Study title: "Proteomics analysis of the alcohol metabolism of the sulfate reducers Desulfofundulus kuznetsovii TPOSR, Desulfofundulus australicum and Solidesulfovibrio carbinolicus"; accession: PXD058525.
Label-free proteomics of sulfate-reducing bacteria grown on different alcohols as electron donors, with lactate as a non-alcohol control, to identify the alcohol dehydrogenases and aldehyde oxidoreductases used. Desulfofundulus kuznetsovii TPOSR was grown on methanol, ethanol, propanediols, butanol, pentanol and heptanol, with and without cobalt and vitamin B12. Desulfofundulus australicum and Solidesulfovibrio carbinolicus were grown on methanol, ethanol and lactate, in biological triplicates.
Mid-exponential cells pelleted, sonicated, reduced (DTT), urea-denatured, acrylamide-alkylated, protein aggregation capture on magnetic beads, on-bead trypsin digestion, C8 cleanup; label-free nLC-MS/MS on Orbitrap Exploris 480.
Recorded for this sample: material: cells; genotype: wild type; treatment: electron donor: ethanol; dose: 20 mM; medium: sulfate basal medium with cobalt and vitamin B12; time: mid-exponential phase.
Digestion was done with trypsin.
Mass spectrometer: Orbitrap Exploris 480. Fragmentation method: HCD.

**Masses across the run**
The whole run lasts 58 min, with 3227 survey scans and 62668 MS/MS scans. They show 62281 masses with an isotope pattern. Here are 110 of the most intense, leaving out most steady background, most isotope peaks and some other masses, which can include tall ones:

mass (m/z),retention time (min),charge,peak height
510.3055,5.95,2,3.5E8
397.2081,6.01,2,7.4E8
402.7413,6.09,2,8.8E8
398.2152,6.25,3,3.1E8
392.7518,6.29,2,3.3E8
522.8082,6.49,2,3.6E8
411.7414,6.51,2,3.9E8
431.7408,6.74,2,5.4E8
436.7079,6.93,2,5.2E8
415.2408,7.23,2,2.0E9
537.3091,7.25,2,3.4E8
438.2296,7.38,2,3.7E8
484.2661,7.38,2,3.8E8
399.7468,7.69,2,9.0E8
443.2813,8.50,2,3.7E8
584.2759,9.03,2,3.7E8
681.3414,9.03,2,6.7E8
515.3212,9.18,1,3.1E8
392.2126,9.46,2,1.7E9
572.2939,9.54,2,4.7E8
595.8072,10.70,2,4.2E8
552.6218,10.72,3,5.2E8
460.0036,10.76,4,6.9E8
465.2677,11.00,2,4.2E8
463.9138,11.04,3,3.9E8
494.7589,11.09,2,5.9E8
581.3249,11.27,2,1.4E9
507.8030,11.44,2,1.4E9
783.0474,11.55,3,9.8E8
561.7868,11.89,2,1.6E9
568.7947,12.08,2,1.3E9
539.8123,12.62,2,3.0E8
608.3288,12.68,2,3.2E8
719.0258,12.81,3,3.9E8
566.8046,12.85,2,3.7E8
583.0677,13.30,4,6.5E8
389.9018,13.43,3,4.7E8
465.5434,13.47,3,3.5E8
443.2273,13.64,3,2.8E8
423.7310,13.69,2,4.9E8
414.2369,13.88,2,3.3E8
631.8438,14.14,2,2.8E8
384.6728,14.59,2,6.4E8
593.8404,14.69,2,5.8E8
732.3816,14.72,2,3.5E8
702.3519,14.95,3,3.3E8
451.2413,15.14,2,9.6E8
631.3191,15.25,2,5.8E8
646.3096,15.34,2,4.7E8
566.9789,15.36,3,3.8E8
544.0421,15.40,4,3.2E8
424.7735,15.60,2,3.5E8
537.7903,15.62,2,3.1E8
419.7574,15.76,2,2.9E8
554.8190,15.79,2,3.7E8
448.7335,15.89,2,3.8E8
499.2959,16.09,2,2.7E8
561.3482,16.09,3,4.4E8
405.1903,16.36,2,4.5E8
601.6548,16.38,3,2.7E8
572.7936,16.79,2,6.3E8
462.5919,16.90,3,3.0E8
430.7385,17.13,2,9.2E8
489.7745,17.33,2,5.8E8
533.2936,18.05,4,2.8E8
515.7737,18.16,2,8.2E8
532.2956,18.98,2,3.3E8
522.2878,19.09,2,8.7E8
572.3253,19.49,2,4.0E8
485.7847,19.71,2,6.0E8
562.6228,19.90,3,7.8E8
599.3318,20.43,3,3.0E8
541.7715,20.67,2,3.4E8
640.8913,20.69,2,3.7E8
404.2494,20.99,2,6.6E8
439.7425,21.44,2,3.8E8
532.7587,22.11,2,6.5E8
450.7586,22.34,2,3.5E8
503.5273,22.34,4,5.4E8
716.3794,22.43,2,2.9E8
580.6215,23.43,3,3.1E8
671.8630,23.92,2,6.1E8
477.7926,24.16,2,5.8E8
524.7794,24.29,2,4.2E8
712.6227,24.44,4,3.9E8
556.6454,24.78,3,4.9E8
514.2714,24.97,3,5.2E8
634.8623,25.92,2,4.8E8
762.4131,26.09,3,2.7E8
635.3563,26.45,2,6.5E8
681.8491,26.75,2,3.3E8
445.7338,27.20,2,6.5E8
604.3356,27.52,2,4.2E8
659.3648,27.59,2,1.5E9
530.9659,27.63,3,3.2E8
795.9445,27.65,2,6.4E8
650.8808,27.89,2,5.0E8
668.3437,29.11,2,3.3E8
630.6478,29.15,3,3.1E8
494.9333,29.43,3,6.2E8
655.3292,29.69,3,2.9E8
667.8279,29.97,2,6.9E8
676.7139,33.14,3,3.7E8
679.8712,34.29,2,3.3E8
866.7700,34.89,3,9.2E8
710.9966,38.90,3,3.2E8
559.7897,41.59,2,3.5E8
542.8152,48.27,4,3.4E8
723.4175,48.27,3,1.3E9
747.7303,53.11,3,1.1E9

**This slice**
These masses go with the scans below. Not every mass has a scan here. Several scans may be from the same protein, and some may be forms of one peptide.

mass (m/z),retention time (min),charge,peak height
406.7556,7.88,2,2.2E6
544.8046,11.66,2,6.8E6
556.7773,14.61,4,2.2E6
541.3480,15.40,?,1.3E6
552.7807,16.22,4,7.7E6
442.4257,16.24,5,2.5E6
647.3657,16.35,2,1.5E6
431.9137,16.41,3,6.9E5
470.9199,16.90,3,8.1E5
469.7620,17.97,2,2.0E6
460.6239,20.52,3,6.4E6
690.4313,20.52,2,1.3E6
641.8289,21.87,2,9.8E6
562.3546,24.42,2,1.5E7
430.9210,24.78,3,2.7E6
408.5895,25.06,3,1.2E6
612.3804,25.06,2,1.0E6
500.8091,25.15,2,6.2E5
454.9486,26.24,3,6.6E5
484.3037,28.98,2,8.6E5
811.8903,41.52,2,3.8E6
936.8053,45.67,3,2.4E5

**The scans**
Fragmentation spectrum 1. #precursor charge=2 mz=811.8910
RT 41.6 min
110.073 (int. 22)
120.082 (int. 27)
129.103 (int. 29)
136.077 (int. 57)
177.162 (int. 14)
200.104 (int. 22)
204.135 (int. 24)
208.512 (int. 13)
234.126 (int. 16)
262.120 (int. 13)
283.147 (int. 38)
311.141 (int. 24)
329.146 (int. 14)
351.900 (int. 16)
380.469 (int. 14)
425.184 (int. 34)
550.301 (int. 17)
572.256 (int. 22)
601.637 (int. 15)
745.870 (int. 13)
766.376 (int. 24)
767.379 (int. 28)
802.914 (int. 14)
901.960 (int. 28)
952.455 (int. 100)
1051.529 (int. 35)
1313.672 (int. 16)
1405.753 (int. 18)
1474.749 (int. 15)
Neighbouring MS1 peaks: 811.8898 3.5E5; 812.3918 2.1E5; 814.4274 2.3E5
Peak identities:
immonium F	120.082
y1-H2O	129.103
immonium Y	136.077
FN-CO internal	234.126
FN internal	262.120
a2	283.147
b2	311.141
b3	425.184
y5	550.301
b4	572.256
y7	766.376
y8	952.455
y9	1051.529
Shortlist: {"YFNFVWTDFQGAK": "99%"}

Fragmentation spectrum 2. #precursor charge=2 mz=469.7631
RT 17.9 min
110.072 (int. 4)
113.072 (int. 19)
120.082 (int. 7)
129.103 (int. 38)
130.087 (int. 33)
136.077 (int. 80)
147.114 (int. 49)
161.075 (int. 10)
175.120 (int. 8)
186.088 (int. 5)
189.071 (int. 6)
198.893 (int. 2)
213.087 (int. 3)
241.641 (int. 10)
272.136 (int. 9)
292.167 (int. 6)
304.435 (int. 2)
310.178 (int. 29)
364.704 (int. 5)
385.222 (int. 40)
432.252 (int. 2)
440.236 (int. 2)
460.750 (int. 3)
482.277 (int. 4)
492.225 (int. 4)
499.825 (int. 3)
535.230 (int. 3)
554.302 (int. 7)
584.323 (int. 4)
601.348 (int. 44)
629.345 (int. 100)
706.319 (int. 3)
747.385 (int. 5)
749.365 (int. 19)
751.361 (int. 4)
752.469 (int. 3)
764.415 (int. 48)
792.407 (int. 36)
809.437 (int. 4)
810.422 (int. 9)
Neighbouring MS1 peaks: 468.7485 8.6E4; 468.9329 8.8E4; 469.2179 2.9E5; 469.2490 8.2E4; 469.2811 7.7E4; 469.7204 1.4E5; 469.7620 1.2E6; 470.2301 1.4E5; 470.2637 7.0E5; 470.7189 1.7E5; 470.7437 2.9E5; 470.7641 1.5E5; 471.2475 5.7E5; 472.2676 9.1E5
Peak identities:
immonium F	120.082
y1-H2O	129.103
y1-NH3	130.087
immonium Y	136.077
y1	147.114
b4++	241.641
b2	272.136
y2-H2O	292.167
y2	310.178
b3	385.222
b4	482.277
y4	554.302
a5	601.348
b5	629.345
a6	764.415
b6	792.407
Shortlist: {"RDLPFYK": "95%"}

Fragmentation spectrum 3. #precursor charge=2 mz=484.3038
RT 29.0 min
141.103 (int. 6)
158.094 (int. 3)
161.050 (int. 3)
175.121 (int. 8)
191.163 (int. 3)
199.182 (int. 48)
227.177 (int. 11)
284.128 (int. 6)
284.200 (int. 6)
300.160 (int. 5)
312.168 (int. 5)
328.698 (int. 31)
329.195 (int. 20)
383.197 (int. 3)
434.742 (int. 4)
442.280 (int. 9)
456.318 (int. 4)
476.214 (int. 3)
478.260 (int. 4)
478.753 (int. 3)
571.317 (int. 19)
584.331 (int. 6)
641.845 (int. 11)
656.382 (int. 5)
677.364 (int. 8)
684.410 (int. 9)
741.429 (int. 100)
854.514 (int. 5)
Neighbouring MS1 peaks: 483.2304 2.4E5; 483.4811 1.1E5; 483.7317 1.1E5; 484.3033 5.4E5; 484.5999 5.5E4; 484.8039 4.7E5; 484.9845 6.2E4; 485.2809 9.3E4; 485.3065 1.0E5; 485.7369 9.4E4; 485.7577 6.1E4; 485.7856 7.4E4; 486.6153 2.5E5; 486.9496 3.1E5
Peak identities:
y1-NH3	158.094
y1	175.121
a2	199.182
b2	227.177
b3	284.200
GLE internal	300.160
y3-NH3	312.168
y3	329.195
y4	442.280
y5	571.317
y6	684.410
y7	741.429
y8	854.514
Shortlist: {"LIGLEIPGR": "99%"}

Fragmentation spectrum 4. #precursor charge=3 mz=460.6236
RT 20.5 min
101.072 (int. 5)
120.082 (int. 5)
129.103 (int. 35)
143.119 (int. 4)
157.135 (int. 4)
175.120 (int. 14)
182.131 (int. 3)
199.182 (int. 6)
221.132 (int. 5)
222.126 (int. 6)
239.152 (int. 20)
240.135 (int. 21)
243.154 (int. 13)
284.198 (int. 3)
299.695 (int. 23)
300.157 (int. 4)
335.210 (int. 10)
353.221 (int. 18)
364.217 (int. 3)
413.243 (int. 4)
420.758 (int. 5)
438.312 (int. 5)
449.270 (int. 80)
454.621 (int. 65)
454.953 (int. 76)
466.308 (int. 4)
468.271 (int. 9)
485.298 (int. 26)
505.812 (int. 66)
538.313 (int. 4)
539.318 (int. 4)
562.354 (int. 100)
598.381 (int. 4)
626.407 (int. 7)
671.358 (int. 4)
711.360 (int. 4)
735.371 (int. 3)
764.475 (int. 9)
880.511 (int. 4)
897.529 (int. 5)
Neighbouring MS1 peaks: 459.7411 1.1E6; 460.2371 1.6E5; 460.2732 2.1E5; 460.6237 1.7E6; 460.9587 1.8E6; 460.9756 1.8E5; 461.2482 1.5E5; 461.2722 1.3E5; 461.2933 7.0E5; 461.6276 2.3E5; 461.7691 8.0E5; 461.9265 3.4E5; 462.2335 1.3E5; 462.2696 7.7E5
Peak identities:
a1	101.072
y1	175.120
b2-H2O	239.152
b2-NH3	240.135
y4++	243.154
LIG internal	284.198
y5++	299.695
GLE internal	300.157
b3-NH3	353.221
y6++	364.217
IGLE internal	413.243
y7++	420.758
y8++	449.270
precursor-H2O+++	454.621
precursor-NH3+++	454.953
b4-NH3	466.308
y4-NH3	468.271
y4	485.298
y9++	505.812
y10++	562.354
y5	598.381
y11++	626.407
b7-H2O	764.475
y8-NH3	880.511
y8	897.529
Shortlist: {"QKLIGLEIPGRR": "99%"}

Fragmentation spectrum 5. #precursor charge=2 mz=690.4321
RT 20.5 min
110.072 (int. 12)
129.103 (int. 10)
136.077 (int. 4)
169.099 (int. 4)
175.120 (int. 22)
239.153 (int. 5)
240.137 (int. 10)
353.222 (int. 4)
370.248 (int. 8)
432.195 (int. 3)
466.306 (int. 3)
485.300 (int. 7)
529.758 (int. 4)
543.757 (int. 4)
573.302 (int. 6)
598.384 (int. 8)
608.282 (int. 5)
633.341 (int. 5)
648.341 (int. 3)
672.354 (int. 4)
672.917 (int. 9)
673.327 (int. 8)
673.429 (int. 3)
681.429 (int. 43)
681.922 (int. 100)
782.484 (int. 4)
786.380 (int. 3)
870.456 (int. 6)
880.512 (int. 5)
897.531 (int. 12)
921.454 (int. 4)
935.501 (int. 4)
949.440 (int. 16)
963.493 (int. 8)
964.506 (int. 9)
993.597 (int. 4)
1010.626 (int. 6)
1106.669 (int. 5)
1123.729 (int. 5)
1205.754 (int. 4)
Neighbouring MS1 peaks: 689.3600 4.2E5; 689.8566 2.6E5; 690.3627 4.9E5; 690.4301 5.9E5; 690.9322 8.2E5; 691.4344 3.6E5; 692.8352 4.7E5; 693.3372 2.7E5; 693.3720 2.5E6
The same neutral mass as scan 4, at another charge and at about the same time. Shared peaks include scan 4's y1, y4, y5 and y8.
Peak identities:
y1	175.120
b2-H2O	239.153
b2-NH3	240.137
b3-NH3	353.222
b3	370.248
b4-NH3	466.306
y4	485.300
y5	598.384
precursor-H2O++	681.429
precursor-NH3++	681.922
b7	782.484
y8-NH3	880.512
y8	897.531
y9-NH3	993.597
y9	1010.626
y10-NH3	1106.669
b11	1205.754
Shortlist: {"QKLIGLEIPGRR": "90%"}

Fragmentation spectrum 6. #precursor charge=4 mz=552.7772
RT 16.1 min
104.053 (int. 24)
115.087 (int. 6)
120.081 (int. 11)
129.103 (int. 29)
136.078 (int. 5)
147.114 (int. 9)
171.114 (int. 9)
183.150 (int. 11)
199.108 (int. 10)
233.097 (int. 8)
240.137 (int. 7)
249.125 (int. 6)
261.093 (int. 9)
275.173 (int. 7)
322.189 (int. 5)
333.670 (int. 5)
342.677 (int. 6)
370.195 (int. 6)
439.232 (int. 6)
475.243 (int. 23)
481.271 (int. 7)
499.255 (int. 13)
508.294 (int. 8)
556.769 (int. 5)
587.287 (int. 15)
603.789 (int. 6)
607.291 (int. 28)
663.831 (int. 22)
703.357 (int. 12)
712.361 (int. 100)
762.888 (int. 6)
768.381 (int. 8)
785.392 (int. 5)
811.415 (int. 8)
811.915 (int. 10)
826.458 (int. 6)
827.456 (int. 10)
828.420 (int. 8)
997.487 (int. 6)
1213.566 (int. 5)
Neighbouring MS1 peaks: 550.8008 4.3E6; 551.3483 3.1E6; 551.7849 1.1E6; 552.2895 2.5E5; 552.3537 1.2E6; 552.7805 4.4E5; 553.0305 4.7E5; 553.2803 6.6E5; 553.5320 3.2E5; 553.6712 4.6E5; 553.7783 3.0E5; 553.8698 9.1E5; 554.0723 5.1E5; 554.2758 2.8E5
Peak identities:
immonium M	104.053
y1-H2O	129.103
y1	147.114
PT-CO internal	171.114
PT internal	199.108
a2	233.097
b2	261.093
y3	275.173
b6-H2O++	333.670
b6++	342.677
y12+++	475.243
y8++	499.255
y9++	556.769
b5	587.287
y10++	607.291
y11++	663.831
y12-H2O++	703.357
y12++	712.361
y13++	762.888
b7	785.392
y7	811.415
y8	997.487
y10	1213.566
Shortlist: {"MEKPTPTPLTDWNREHGAK": "90%"}

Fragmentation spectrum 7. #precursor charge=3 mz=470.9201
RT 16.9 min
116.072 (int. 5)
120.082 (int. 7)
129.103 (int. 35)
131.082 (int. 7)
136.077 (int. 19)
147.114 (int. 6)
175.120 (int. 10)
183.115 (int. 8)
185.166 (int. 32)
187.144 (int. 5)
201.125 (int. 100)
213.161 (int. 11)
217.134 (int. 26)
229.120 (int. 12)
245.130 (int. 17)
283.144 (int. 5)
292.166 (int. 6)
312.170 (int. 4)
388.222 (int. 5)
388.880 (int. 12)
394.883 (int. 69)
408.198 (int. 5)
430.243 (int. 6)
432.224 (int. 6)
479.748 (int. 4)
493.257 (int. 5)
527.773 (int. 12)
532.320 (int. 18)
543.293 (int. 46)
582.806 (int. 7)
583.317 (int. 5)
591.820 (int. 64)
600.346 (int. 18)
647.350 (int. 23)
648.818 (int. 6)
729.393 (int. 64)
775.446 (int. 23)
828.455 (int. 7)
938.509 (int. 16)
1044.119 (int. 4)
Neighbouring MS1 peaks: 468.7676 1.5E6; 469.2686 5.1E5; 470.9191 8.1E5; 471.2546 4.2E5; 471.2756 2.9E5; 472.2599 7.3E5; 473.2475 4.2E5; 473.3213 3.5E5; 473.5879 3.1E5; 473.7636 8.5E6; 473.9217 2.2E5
Peak identities:
immonium F	120.082
y1-H2O	129.103
immonium Y	136.077
y1	147.114
a2	201.125
PF-CO internal	217.134
b2	229.120
PF internal	245.130
YK internal	292.166
y7++	388.222
y10+++	394.883
y5	532.320
y9++	543.293
y10++	591.820
y6	647.350
y7	775.446
y8	938.509
Shortlist: {"DLPFYKDGTARK": "99%"}

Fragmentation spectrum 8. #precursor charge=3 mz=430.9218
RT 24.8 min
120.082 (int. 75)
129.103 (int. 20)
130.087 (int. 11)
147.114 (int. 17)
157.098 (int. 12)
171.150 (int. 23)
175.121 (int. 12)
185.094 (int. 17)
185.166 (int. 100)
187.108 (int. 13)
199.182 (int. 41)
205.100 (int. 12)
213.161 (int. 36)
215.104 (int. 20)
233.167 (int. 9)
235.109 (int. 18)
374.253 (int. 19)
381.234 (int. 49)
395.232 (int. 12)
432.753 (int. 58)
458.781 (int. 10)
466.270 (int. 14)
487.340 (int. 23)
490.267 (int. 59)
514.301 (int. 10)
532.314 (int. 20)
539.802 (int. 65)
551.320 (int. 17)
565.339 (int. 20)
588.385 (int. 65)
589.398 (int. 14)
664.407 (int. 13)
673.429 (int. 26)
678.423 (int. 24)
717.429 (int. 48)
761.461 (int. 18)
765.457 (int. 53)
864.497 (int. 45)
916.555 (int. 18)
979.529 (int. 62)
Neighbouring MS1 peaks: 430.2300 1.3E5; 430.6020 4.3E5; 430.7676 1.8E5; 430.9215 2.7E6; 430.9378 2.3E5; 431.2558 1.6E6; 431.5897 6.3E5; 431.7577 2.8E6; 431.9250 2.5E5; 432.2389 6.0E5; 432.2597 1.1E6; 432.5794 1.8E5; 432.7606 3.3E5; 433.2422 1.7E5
Peak identities:
immonium F	120.082
y1	175.121
a2	185.166
VD-CO internal	187.108
b2	213.161
VD internal	215.104
y3	374.253
y7++	432.753
y4	487.340
y8++	490.267
b9-H2O++	514.301
y9++	539.802
y5	588.385
y6	717.429
y7	864.497
y8	979.529
Shortlist: {"IVVDFETIKAR": "99%"}

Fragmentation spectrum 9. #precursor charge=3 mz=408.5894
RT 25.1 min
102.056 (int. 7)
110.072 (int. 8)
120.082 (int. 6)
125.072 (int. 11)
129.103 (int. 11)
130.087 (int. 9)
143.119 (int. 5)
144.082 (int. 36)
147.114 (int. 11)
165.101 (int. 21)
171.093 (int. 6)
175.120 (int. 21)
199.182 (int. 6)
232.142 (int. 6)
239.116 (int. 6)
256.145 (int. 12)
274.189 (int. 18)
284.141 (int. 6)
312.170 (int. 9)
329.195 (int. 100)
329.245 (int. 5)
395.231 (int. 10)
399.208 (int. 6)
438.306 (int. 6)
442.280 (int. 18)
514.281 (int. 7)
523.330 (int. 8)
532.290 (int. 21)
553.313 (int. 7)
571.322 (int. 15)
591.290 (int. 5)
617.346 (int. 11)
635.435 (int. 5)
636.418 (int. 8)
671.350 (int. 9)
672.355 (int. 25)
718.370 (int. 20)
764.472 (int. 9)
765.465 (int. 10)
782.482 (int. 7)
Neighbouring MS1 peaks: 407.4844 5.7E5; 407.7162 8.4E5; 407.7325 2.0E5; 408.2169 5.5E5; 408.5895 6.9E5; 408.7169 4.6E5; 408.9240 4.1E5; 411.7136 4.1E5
Compared with scan 4, the neutral mass is about 156.10 Da lighter. Recurring here: that scan's y1. Moved by the same mass, divided by the ion's charge: that scan's y4 to 329.195 (y3 here), y4++ to 165.101 (y3++ here), y5 to 442.280 (y4 here).
Peak identities:
immonium E	102.056
b2-H2O++	120.082
y3++	165.101
y1	175.120
y2	232.142
y3-NH3	312.170
y3	329.195
y4	442.280
b5-NH3	523.330
y5-H2O	553.313
y5	571.322
b6-NH3	636.418
b7-H2O	764.472
b7	782.482
Shortlist: {"QKLIGLEIPGR": "99%"}

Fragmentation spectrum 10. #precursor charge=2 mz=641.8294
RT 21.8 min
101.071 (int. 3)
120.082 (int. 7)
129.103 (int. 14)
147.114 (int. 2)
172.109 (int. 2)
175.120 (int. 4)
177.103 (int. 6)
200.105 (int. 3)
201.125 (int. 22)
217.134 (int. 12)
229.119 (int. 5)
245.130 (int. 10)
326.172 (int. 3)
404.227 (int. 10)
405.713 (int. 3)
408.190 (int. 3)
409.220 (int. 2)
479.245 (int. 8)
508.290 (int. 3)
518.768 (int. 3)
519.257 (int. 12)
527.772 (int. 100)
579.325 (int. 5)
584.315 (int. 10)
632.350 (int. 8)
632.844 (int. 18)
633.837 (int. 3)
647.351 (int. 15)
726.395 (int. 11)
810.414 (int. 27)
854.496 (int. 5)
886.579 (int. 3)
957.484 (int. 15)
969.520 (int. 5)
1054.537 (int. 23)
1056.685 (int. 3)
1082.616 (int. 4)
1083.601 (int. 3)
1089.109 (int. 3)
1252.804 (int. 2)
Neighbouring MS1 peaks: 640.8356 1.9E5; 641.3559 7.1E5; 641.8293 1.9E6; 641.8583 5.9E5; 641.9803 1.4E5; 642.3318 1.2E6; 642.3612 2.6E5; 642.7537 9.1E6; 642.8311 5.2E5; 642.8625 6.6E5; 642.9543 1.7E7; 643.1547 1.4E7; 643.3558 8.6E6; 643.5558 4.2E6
Compared with scan 7, the neutral mass is about 128.09 Da lighter. Recurring here: scan 7's b2. Moved by the same mass, divided by the ion's charge: scan 7's y5 to 404.227 (y4 here), y6 to 519.257 (y5 here), y7 to 647.351 (y6 here), y8 to 810.414 (y7 here), y9++ to 479.245 (y8++ here).
Peak identities:
immonium F	120.082
y1	175.120
a2	201.125
PF-CO internal	217.134
b2	229.119
PF internal	245.130
b3	326.172
y4	404.227
y7++	405.713
y8++	479.245
y9-H2O++	518.768
y5	519.257
y9++	527.772
y10++	584.315
y6	647.351
y7	810.414
y8	957.484
y9	1054.537
Shortlist: {"DLPFYKDGTAR": "99%"}
Likely co-fragmented peptide: QALDKFAVAYR [z=2] - b2 200.105, y3 409.220, y4 508.290, y5 579.325, y6 726.395, y7 854.496, y8 969.520

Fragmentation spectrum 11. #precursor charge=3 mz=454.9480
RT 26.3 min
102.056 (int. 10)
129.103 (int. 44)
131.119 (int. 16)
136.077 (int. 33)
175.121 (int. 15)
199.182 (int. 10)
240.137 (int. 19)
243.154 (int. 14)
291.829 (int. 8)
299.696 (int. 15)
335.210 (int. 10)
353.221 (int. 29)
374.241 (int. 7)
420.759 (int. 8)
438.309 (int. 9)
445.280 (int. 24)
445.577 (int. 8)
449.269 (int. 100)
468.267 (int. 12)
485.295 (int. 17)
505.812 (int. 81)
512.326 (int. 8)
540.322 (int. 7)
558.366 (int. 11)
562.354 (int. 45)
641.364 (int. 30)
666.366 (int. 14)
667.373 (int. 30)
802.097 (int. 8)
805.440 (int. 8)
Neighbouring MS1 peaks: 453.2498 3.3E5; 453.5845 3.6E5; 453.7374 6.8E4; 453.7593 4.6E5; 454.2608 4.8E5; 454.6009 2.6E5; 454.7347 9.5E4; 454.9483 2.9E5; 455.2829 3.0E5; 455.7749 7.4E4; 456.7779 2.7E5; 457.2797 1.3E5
Relative to scan 4, the neutral mass is about 17.03 Da lighter. Recurring here: that scan's y1, y4, y4++, y5++, y7++, y8++, y9++ and y10++.
Peak identities:
immonium E	102.056
y1	175.121
b2	240.137
y4++	243.154
y5++	299.696
b3-H2O	335.210
b3	353.221
y7++	420.759
y8++	449.269
y4-NH3	468.267
y4	485.295
y9++	505.812
y10++	562.354
Shortlist: {"[-17.0265]-QKLIGLEIPGRR": "99%"}

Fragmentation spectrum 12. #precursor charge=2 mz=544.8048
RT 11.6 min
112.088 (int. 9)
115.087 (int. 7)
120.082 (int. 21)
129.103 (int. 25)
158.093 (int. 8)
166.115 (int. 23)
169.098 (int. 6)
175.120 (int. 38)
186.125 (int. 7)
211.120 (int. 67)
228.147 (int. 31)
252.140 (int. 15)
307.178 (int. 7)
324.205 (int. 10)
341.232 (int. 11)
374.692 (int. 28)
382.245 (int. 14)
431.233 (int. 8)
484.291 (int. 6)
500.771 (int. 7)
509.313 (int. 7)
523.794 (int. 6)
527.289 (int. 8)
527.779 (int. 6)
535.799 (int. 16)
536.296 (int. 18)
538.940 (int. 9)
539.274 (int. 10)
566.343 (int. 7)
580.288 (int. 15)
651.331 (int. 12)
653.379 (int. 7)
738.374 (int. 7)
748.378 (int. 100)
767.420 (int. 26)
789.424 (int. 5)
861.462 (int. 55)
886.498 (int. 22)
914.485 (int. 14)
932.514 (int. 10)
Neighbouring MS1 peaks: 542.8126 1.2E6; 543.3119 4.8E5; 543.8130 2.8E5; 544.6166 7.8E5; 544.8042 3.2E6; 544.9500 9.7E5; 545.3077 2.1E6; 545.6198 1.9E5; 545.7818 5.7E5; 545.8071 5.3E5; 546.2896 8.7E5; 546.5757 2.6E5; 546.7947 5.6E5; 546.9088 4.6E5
Peak identities:
immonium R-NH3	112.088
immonium F	120.082
y1-NH3	158.093
PA internal	169.098
y1	175.120
b2-NH3	211.120
b2	228.147
b3-NH3	324.205
b3	341.232
y7++	374.692
y8++	431.233
y9-NH3++	500.771
precursor-H2O++	535.799
precursor-NH3++	536.296
b6	566.343
y5	580.288
y6	651.331
b7	653.379
y7	748.378
b8	767.420
y8	861.462
a9	886.498
b9	914.485
Shortlist: {"ARLPAGSNFR": "99%"}

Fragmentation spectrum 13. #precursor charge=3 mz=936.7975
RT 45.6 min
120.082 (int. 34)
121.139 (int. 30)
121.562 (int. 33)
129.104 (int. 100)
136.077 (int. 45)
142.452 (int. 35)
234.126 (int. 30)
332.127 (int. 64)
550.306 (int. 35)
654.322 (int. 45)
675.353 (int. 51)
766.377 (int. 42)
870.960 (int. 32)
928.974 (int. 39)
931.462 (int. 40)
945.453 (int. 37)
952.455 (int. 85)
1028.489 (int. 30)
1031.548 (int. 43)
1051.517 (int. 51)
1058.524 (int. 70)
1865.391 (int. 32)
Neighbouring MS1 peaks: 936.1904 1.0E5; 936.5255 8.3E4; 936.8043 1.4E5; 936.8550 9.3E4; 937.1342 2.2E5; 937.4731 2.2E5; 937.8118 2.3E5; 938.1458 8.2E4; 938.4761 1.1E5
Relative to scan 1, this peptide measures about 1185.60 Da heavier. The peaks in common include scan 1's y5, y7, y8 and y9.
Peak identities:
immonium F	120.082
y1-H2O	129.104
immonium Y	136.077
y5	550.306
b6	654.322
b12++	675.353
y7	766.377
b16++	928.974
b9	945.453
y8	952.455
y9	1051.517
b10	1058.524
Shortlist: {"DRLPGDFSGLKYFNFVWTDFQGAK": "90%"}

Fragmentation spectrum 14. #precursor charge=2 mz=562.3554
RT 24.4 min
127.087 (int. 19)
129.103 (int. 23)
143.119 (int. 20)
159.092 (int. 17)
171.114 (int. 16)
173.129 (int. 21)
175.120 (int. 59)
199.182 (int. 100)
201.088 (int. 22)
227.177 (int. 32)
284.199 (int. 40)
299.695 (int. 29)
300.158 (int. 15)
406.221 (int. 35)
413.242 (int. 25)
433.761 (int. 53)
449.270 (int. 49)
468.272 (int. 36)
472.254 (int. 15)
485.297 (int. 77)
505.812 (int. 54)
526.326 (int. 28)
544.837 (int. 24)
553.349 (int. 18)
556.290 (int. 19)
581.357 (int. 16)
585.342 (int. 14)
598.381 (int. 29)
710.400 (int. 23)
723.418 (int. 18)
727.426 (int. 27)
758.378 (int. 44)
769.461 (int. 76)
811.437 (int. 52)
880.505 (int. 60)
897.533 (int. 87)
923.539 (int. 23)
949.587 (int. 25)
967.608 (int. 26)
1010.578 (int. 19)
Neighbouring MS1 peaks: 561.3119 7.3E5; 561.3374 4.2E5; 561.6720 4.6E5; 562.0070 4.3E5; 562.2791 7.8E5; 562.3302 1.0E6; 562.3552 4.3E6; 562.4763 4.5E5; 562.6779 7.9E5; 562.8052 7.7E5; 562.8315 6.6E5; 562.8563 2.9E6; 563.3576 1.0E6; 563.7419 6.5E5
Against scan 3, this peptide measures about 156.10 Da heavier. The peaks in common include scan 3's b2, b3 and y1. Moved by the same mass: scan 3's y3 to 485.297 (y4 here), y4 to 598.381 (y5 here), y5 to 727.426 (y6 here), y7 to 897.533 (y8 here).
Peak identities:
IG-CO internal	143.119
IG internal	171.114
y1	175.120
a2	199.182
b2	227.177
b3	284.199
y5++	299.695
GLE internal	300.158
IGLE internal	413.242
y8++	449.270
y4-NH3	468.272
y4	485.297
y9++	505.812
b5	526.326
precursor-H2O++	553.349
y5-NH3	581.357
y5	598.381
y6-NH3	710.400
y6	727.426
y8-NH3	880.505
y8	897.533
b9	949.587
Shortlist: {"LIGLEIPGRR": "99%"}

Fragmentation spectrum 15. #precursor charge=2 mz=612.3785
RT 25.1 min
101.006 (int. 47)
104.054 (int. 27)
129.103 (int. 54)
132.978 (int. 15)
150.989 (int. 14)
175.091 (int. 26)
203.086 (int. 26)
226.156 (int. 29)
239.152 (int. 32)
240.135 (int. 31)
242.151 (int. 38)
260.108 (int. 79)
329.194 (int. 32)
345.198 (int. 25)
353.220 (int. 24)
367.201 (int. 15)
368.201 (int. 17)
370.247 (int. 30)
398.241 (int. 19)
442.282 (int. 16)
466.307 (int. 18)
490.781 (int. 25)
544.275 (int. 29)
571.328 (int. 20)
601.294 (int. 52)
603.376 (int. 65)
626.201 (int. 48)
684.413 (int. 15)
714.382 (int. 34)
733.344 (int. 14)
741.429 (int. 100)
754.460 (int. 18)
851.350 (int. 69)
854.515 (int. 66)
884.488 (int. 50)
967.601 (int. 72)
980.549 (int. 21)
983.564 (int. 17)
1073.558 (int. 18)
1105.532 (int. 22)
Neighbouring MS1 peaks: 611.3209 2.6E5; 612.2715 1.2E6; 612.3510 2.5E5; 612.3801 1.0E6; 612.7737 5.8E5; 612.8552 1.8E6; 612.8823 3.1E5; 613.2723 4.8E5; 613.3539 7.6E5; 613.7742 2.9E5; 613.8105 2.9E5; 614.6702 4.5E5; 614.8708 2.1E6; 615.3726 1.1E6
The same neutral mass as scan 9, at another charge and at about the same time. Recurring here: scan 9's y3, y4 and y5.
Peak identities:
b2-H2O	239.152
b2-NH3	240.135
y3	329.194
b3-NH3	353.220
b3	370.247
y4	442.282
b4-NH3	466.307
y5	571.328
precursor-H2O++	603.376
y6	684.413
y7	741.429
y8	854.515
y9	967.601
Shortlist: {"QKLIGLEIPGR": "99%"}

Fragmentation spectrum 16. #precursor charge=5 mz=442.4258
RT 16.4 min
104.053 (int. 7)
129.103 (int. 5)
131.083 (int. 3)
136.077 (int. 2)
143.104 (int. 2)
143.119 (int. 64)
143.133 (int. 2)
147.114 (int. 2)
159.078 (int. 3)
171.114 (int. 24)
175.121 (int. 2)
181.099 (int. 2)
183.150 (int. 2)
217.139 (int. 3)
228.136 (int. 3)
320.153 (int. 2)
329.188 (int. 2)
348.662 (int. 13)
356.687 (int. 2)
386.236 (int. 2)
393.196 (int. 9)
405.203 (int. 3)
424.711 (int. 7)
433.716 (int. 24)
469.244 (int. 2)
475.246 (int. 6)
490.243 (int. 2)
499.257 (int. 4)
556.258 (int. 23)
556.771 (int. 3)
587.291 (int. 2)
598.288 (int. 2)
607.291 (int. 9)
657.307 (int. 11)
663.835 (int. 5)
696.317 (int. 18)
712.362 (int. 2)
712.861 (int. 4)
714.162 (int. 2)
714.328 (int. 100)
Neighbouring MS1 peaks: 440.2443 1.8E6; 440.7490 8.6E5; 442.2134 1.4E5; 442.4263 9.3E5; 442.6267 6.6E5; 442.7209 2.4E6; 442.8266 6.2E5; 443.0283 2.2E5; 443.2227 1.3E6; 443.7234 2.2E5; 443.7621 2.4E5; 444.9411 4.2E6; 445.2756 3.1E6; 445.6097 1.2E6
The same neutral mass as scan 6, at another charge and at about the same time. Shared peaks include that scan's b5, y1, y8++, y9++, y10++, y11++, y12++ and y12+++.
Peak identities:
immonium M	104.053
y1-H2O	129.103
y1	147.114
y5+++	181.099
b7++	393.196
y10+++	405.203
y12+++	475.246
y8-H2O++	490.243
y8++	499.257
y9++	556.771
b5	587.291
y10-H2O++	598.288
y10++	607.291
y11++	663.835
y12++	712.362
y12++ isotope	712.861
Shortlist: {"MEKPTPTPLTDWNREHGAK": "90%"}
Likely co-fragmented peptide: GLGTYSMR [z=2] - b2 171.114, y1 175.121, b3 228.136, b4 329.188, y4 556.258, y5 657.307, y6 714.328

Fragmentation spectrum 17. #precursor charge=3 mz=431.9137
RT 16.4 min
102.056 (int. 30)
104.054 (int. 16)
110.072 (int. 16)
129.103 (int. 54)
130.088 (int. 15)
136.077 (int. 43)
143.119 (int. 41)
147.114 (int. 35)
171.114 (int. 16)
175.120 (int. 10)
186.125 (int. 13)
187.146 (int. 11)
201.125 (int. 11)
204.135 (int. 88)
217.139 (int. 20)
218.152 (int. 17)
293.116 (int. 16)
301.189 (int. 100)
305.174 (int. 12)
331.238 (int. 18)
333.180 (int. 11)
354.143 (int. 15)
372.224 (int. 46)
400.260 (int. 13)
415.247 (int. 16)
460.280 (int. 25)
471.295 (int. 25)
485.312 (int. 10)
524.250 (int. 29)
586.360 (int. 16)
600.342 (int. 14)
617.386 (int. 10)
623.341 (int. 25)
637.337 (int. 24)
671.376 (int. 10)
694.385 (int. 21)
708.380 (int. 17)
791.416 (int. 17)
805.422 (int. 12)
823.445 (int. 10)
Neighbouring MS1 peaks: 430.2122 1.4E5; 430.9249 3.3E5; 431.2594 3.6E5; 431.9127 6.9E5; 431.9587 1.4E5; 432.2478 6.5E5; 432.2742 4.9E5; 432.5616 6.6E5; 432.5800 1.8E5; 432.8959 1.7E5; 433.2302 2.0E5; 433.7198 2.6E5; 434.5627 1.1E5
Peak identities:
immonium H	110.072
y1-H2O	129.103
y1-NH3	130.088
a2	143.119
y1	147.114
b2	171.114
y2-H2O	186.125
VT internal	201.125
y2	204.135
y3	301.189
THD internal	354.143
y4	372.224
y5	485.312
b5	524.250
y6	586.360
b6	637.337
b8-H2O	791.416
Shortlist: {"AVTHDLATLAPGK": "99%"}

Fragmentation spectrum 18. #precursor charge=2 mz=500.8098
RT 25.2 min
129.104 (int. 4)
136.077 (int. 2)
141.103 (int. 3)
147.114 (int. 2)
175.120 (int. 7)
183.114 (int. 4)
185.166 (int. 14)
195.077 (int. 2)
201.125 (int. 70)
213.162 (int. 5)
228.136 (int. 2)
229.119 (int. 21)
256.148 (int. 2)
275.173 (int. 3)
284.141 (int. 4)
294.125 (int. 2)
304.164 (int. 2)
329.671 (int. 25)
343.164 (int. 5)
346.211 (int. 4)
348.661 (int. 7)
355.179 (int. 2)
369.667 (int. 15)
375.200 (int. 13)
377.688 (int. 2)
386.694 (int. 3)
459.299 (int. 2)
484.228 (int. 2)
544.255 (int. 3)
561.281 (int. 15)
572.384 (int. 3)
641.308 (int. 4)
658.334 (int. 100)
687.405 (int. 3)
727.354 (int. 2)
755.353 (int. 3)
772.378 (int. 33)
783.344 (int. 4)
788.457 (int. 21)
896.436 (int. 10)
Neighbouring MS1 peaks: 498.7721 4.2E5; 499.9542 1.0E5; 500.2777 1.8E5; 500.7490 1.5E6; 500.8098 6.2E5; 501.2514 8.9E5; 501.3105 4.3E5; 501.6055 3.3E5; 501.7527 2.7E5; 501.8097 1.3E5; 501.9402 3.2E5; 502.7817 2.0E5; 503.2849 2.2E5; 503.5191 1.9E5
Peak identities:
y1-H2O	129.104
y1	147.114
a2	185.166
y2-NH3	201.125
b2	213.162
y3	275.173
y4	346.211
y5	459.299
y6	572.384
y7	687.405
y8	788.457
Shortlist: {"LVTDLIAGAK": "99%"}
Likely co-fragmented peptide: DLNPWAER [z=2] - y1 175.120, b2 229.119, y2 304.164, b3 343.164, y3 375.200, y4 561.281, y5 658.334, y6 772.378

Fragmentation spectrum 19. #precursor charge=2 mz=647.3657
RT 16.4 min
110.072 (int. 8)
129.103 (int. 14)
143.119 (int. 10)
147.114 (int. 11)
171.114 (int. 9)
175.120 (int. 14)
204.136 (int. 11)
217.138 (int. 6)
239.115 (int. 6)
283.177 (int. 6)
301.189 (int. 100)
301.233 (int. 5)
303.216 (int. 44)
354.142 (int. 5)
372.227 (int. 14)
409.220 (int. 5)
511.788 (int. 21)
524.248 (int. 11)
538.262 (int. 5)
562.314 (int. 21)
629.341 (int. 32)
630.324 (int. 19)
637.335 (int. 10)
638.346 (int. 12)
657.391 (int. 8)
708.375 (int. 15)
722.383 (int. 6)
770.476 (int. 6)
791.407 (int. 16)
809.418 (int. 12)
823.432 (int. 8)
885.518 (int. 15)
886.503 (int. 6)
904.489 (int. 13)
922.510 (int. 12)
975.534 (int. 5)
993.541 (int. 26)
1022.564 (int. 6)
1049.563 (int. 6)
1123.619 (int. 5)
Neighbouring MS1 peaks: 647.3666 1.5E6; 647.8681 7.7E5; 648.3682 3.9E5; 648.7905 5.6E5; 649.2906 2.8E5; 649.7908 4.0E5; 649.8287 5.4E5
The same neutral mass as scan 17, in a different charge state and at about the same time. Shared peaks include that scan's b2, b5, b6, y1, y2, y3 and y4.
Peak identities:
immonium H	110.072
y1-H2O	129.103
a2	143.119
y1	147.114
b2	171.114
y2	204.136
TH internal	239.115
y3-H2O	283.177
y3	301.189
THD internal	354.142
y4	372.227
b4	409.220
y10++	511.788
b5	524.248
y11++	562.314
b6	637.335
y7	657.391
b7	708.375
y8	770.476
b8-H2O	791.407
b8	809.418
y9	885.518
b9-H2O	904.489
b9	922.510
b10-H2O	975.534
b10	993.541
y10	1022.564
y11	1123.619
Shortlist: {"AVTHDLATLAPGK": "99%"}

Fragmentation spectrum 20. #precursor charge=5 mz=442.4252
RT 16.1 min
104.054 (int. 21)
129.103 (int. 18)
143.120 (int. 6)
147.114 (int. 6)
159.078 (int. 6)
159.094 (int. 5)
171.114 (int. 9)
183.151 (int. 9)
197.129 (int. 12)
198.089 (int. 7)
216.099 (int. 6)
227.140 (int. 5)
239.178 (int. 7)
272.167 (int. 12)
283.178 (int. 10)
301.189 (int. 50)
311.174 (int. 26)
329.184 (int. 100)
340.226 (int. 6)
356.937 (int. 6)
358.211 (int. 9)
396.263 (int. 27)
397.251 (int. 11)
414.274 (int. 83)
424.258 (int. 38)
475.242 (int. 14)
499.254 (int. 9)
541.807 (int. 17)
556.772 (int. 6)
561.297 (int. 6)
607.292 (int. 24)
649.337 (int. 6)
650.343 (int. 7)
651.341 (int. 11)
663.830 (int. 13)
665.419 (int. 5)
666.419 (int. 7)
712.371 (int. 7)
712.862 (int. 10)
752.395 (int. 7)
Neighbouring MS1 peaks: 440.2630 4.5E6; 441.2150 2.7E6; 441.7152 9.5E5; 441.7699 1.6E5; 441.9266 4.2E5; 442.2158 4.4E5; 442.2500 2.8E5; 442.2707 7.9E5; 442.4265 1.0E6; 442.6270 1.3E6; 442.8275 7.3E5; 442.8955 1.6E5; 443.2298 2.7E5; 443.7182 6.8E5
Same precursor as scan 16 and at about the same time. The peaks in common include scan 16's y1, y8++, y9++, y10++, y11++, y12++ and y12+++.
Peak identities:
immonium M	104.054
y1-H2O	129.103
y1	147.114
immonium W	159.094
y12+++	475.242
y8++	499.254
y9++	556.772
y10++	607.292
y11++	663.830
y12++	712.371
Shortlist: {"MEKPTPTPLTDWNREHGAK": "90%"}

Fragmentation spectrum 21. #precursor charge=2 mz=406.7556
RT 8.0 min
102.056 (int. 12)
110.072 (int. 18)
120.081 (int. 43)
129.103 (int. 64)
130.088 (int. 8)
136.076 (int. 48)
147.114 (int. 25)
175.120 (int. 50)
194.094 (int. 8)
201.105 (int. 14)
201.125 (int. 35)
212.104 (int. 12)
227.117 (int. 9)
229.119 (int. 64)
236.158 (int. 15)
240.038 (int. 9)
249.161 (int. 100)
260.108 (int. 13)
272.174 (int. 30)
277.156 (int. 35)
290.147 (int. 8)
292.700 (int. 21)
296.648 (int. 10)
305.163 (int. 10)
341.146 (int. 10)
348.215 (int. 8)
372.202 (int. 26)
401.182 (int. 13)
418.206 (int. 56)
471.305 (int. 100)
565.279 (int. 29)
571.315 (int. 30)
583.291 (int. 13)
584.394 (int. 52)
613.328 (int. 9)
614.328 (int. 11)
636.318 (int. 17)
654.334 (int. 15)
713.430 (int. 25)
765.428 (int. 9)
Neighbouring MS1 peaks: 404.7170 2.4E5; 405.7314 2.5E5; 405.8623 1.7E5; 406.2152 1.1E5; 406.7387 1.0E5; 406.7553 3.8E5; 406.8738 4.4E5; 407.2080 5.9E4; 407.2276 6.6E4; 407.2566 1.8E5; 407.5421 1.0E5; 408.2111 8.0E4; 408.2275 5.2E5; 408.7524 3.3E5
Peak identities:
immonium E	102.056
y1	175.120
a2	201.125
b2	229.119
y4++	236.158
y5++	292.700
y6-H2O++	348.215
y4	471.305
y5	584.394
y6	713.430
Shortlist: {"VELPAKR": "90%"}
Likely co-fragmented peptide: SRQPNAFQDR [z=3] - y2 290.147, b3 372.202, y3 418.206, y4 565.279, b6 654.334

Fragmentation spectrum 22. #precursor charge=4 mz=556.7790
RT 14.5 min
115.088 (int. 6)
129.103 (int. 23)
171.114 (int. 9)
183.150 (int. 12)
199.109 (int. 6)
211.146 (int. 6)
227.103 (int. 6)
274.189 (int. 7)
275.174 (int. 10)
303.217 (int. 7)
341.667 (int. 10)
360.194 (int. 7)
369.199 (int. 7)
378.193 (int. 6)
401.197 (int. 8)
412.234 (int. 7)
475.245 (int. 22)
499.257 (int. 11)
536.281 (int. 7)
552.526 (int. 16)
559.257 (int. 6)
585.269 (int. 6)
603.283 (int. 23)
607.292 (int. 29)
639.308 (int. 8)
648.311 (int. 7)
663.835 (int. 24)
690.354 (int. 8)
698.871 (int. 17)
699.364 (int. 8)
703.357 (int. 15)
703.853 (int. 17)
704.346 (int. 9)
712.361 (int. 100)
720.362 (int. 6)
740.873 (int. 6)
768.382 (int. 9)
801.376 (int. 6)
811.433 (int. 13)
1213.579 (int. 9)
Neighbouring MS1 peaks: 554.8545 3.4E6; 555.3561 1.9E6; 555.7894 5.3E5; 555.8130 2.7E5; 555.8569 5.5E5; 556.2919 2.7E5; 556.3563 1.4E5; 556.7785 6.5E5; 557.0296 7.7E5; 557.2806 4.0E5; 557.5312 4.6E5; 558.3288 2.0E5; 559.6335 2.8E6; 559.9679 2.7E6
Against scan 16, the neutral mass is about 15.99 Da heavier. Shared peaks include scan 16's y8++, y10++, y11++, y12++ and y12+++. Moved by the same mass, divided by the ion's charge: that scan's b5 to 603.283, b7++ to 401.197.
Peak identities:
y1-H2O	129.103
PT-CO internal	171.114
PL-CO internal	183.150
PT internal	199.109
PL internal	211.146
y3	275.174
b6-H2O++	341.667
b7++	401.197
y4	412.234
y12+++	475.245
y8++	499.257
precursor-NH3++++	552.526
b5-H2O	585.269
b5	603.283
y10++	607.292
y11++	663.835
y12-H2O++	703.357
y12-NH3++	703.853
y12++	712.361
b7	801.376
y7	811.433
y10	1213.579
Shortlist: {"M[+15.9949]EKPTPTPLTDWNREHGAK": "90%"}

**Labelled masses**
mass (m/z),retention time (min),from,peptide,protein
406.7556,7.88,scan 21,VELPAKR,gcvT
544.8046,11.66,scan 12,ARLPAGSNFR,gcvT
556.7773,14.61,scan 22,M[+15.9949]EKPTPTPLTDWNREHGAK,gcvT
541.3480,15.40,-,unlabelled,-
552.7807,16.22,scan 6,MEKPTPTPLTDWNREHGAK,gcvT
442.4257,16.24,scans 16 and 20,MEKPTPTPLTDWNREHGAK,gcvT
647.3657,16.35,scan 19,AVTHDLATLAPGK,gcvT
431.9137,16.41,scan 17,AVTHDLATLAPGK,gcvT
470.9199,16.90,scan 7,DLPFYKDGTARK,gcvT
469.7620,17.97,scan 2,RDLPFYK,gcvT
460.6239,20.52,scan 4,QKLIGLEIPGRR,gcvT
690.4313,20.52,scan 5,QKLIGLEIPGRR,gcvT
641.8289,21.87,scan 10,DLPFYKDGTAR,gcvT
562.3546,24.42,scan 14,LIGLEIPGRR,gcvT
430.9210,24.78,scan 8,IVVDFETIKAR,gcvT
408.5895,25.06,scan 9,QKLIGLEIPGR,gcvT
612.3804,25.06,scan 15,QKLIGLEIPGR,gcvT
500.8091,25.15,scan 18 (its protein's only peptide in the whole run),LVTDLIAGAK,Uncharacterized protein (A0A4V0YQS7) (rests on one peptide)
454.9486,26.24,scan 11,[-17.0265]-QKLIGLEIPGRR,gcvT
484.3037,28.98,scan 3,LIGLEIPGR,gcvT
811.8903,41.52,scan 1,YFNFVWTDFQGAK,gcvT
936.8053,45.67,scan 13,DRLPGDFSGLKYFNFVWTDFQGAK,gcvT

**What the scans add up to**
- Scans 1, 2, 3, 4, 5, 6, 7, 8, 9, 10, 11, 12, 13, 14, 15, 16, 17, 19, 20, 21 and 22: 14 peptides of aminomethyltransferase (gcvT, A0A4P6HPX5, Solidesulfovibrio carbinolicus). These scans cover residues 1-19, 71-83, 119-137, 159-182, 274-285 and 339-358 of its 362 residues.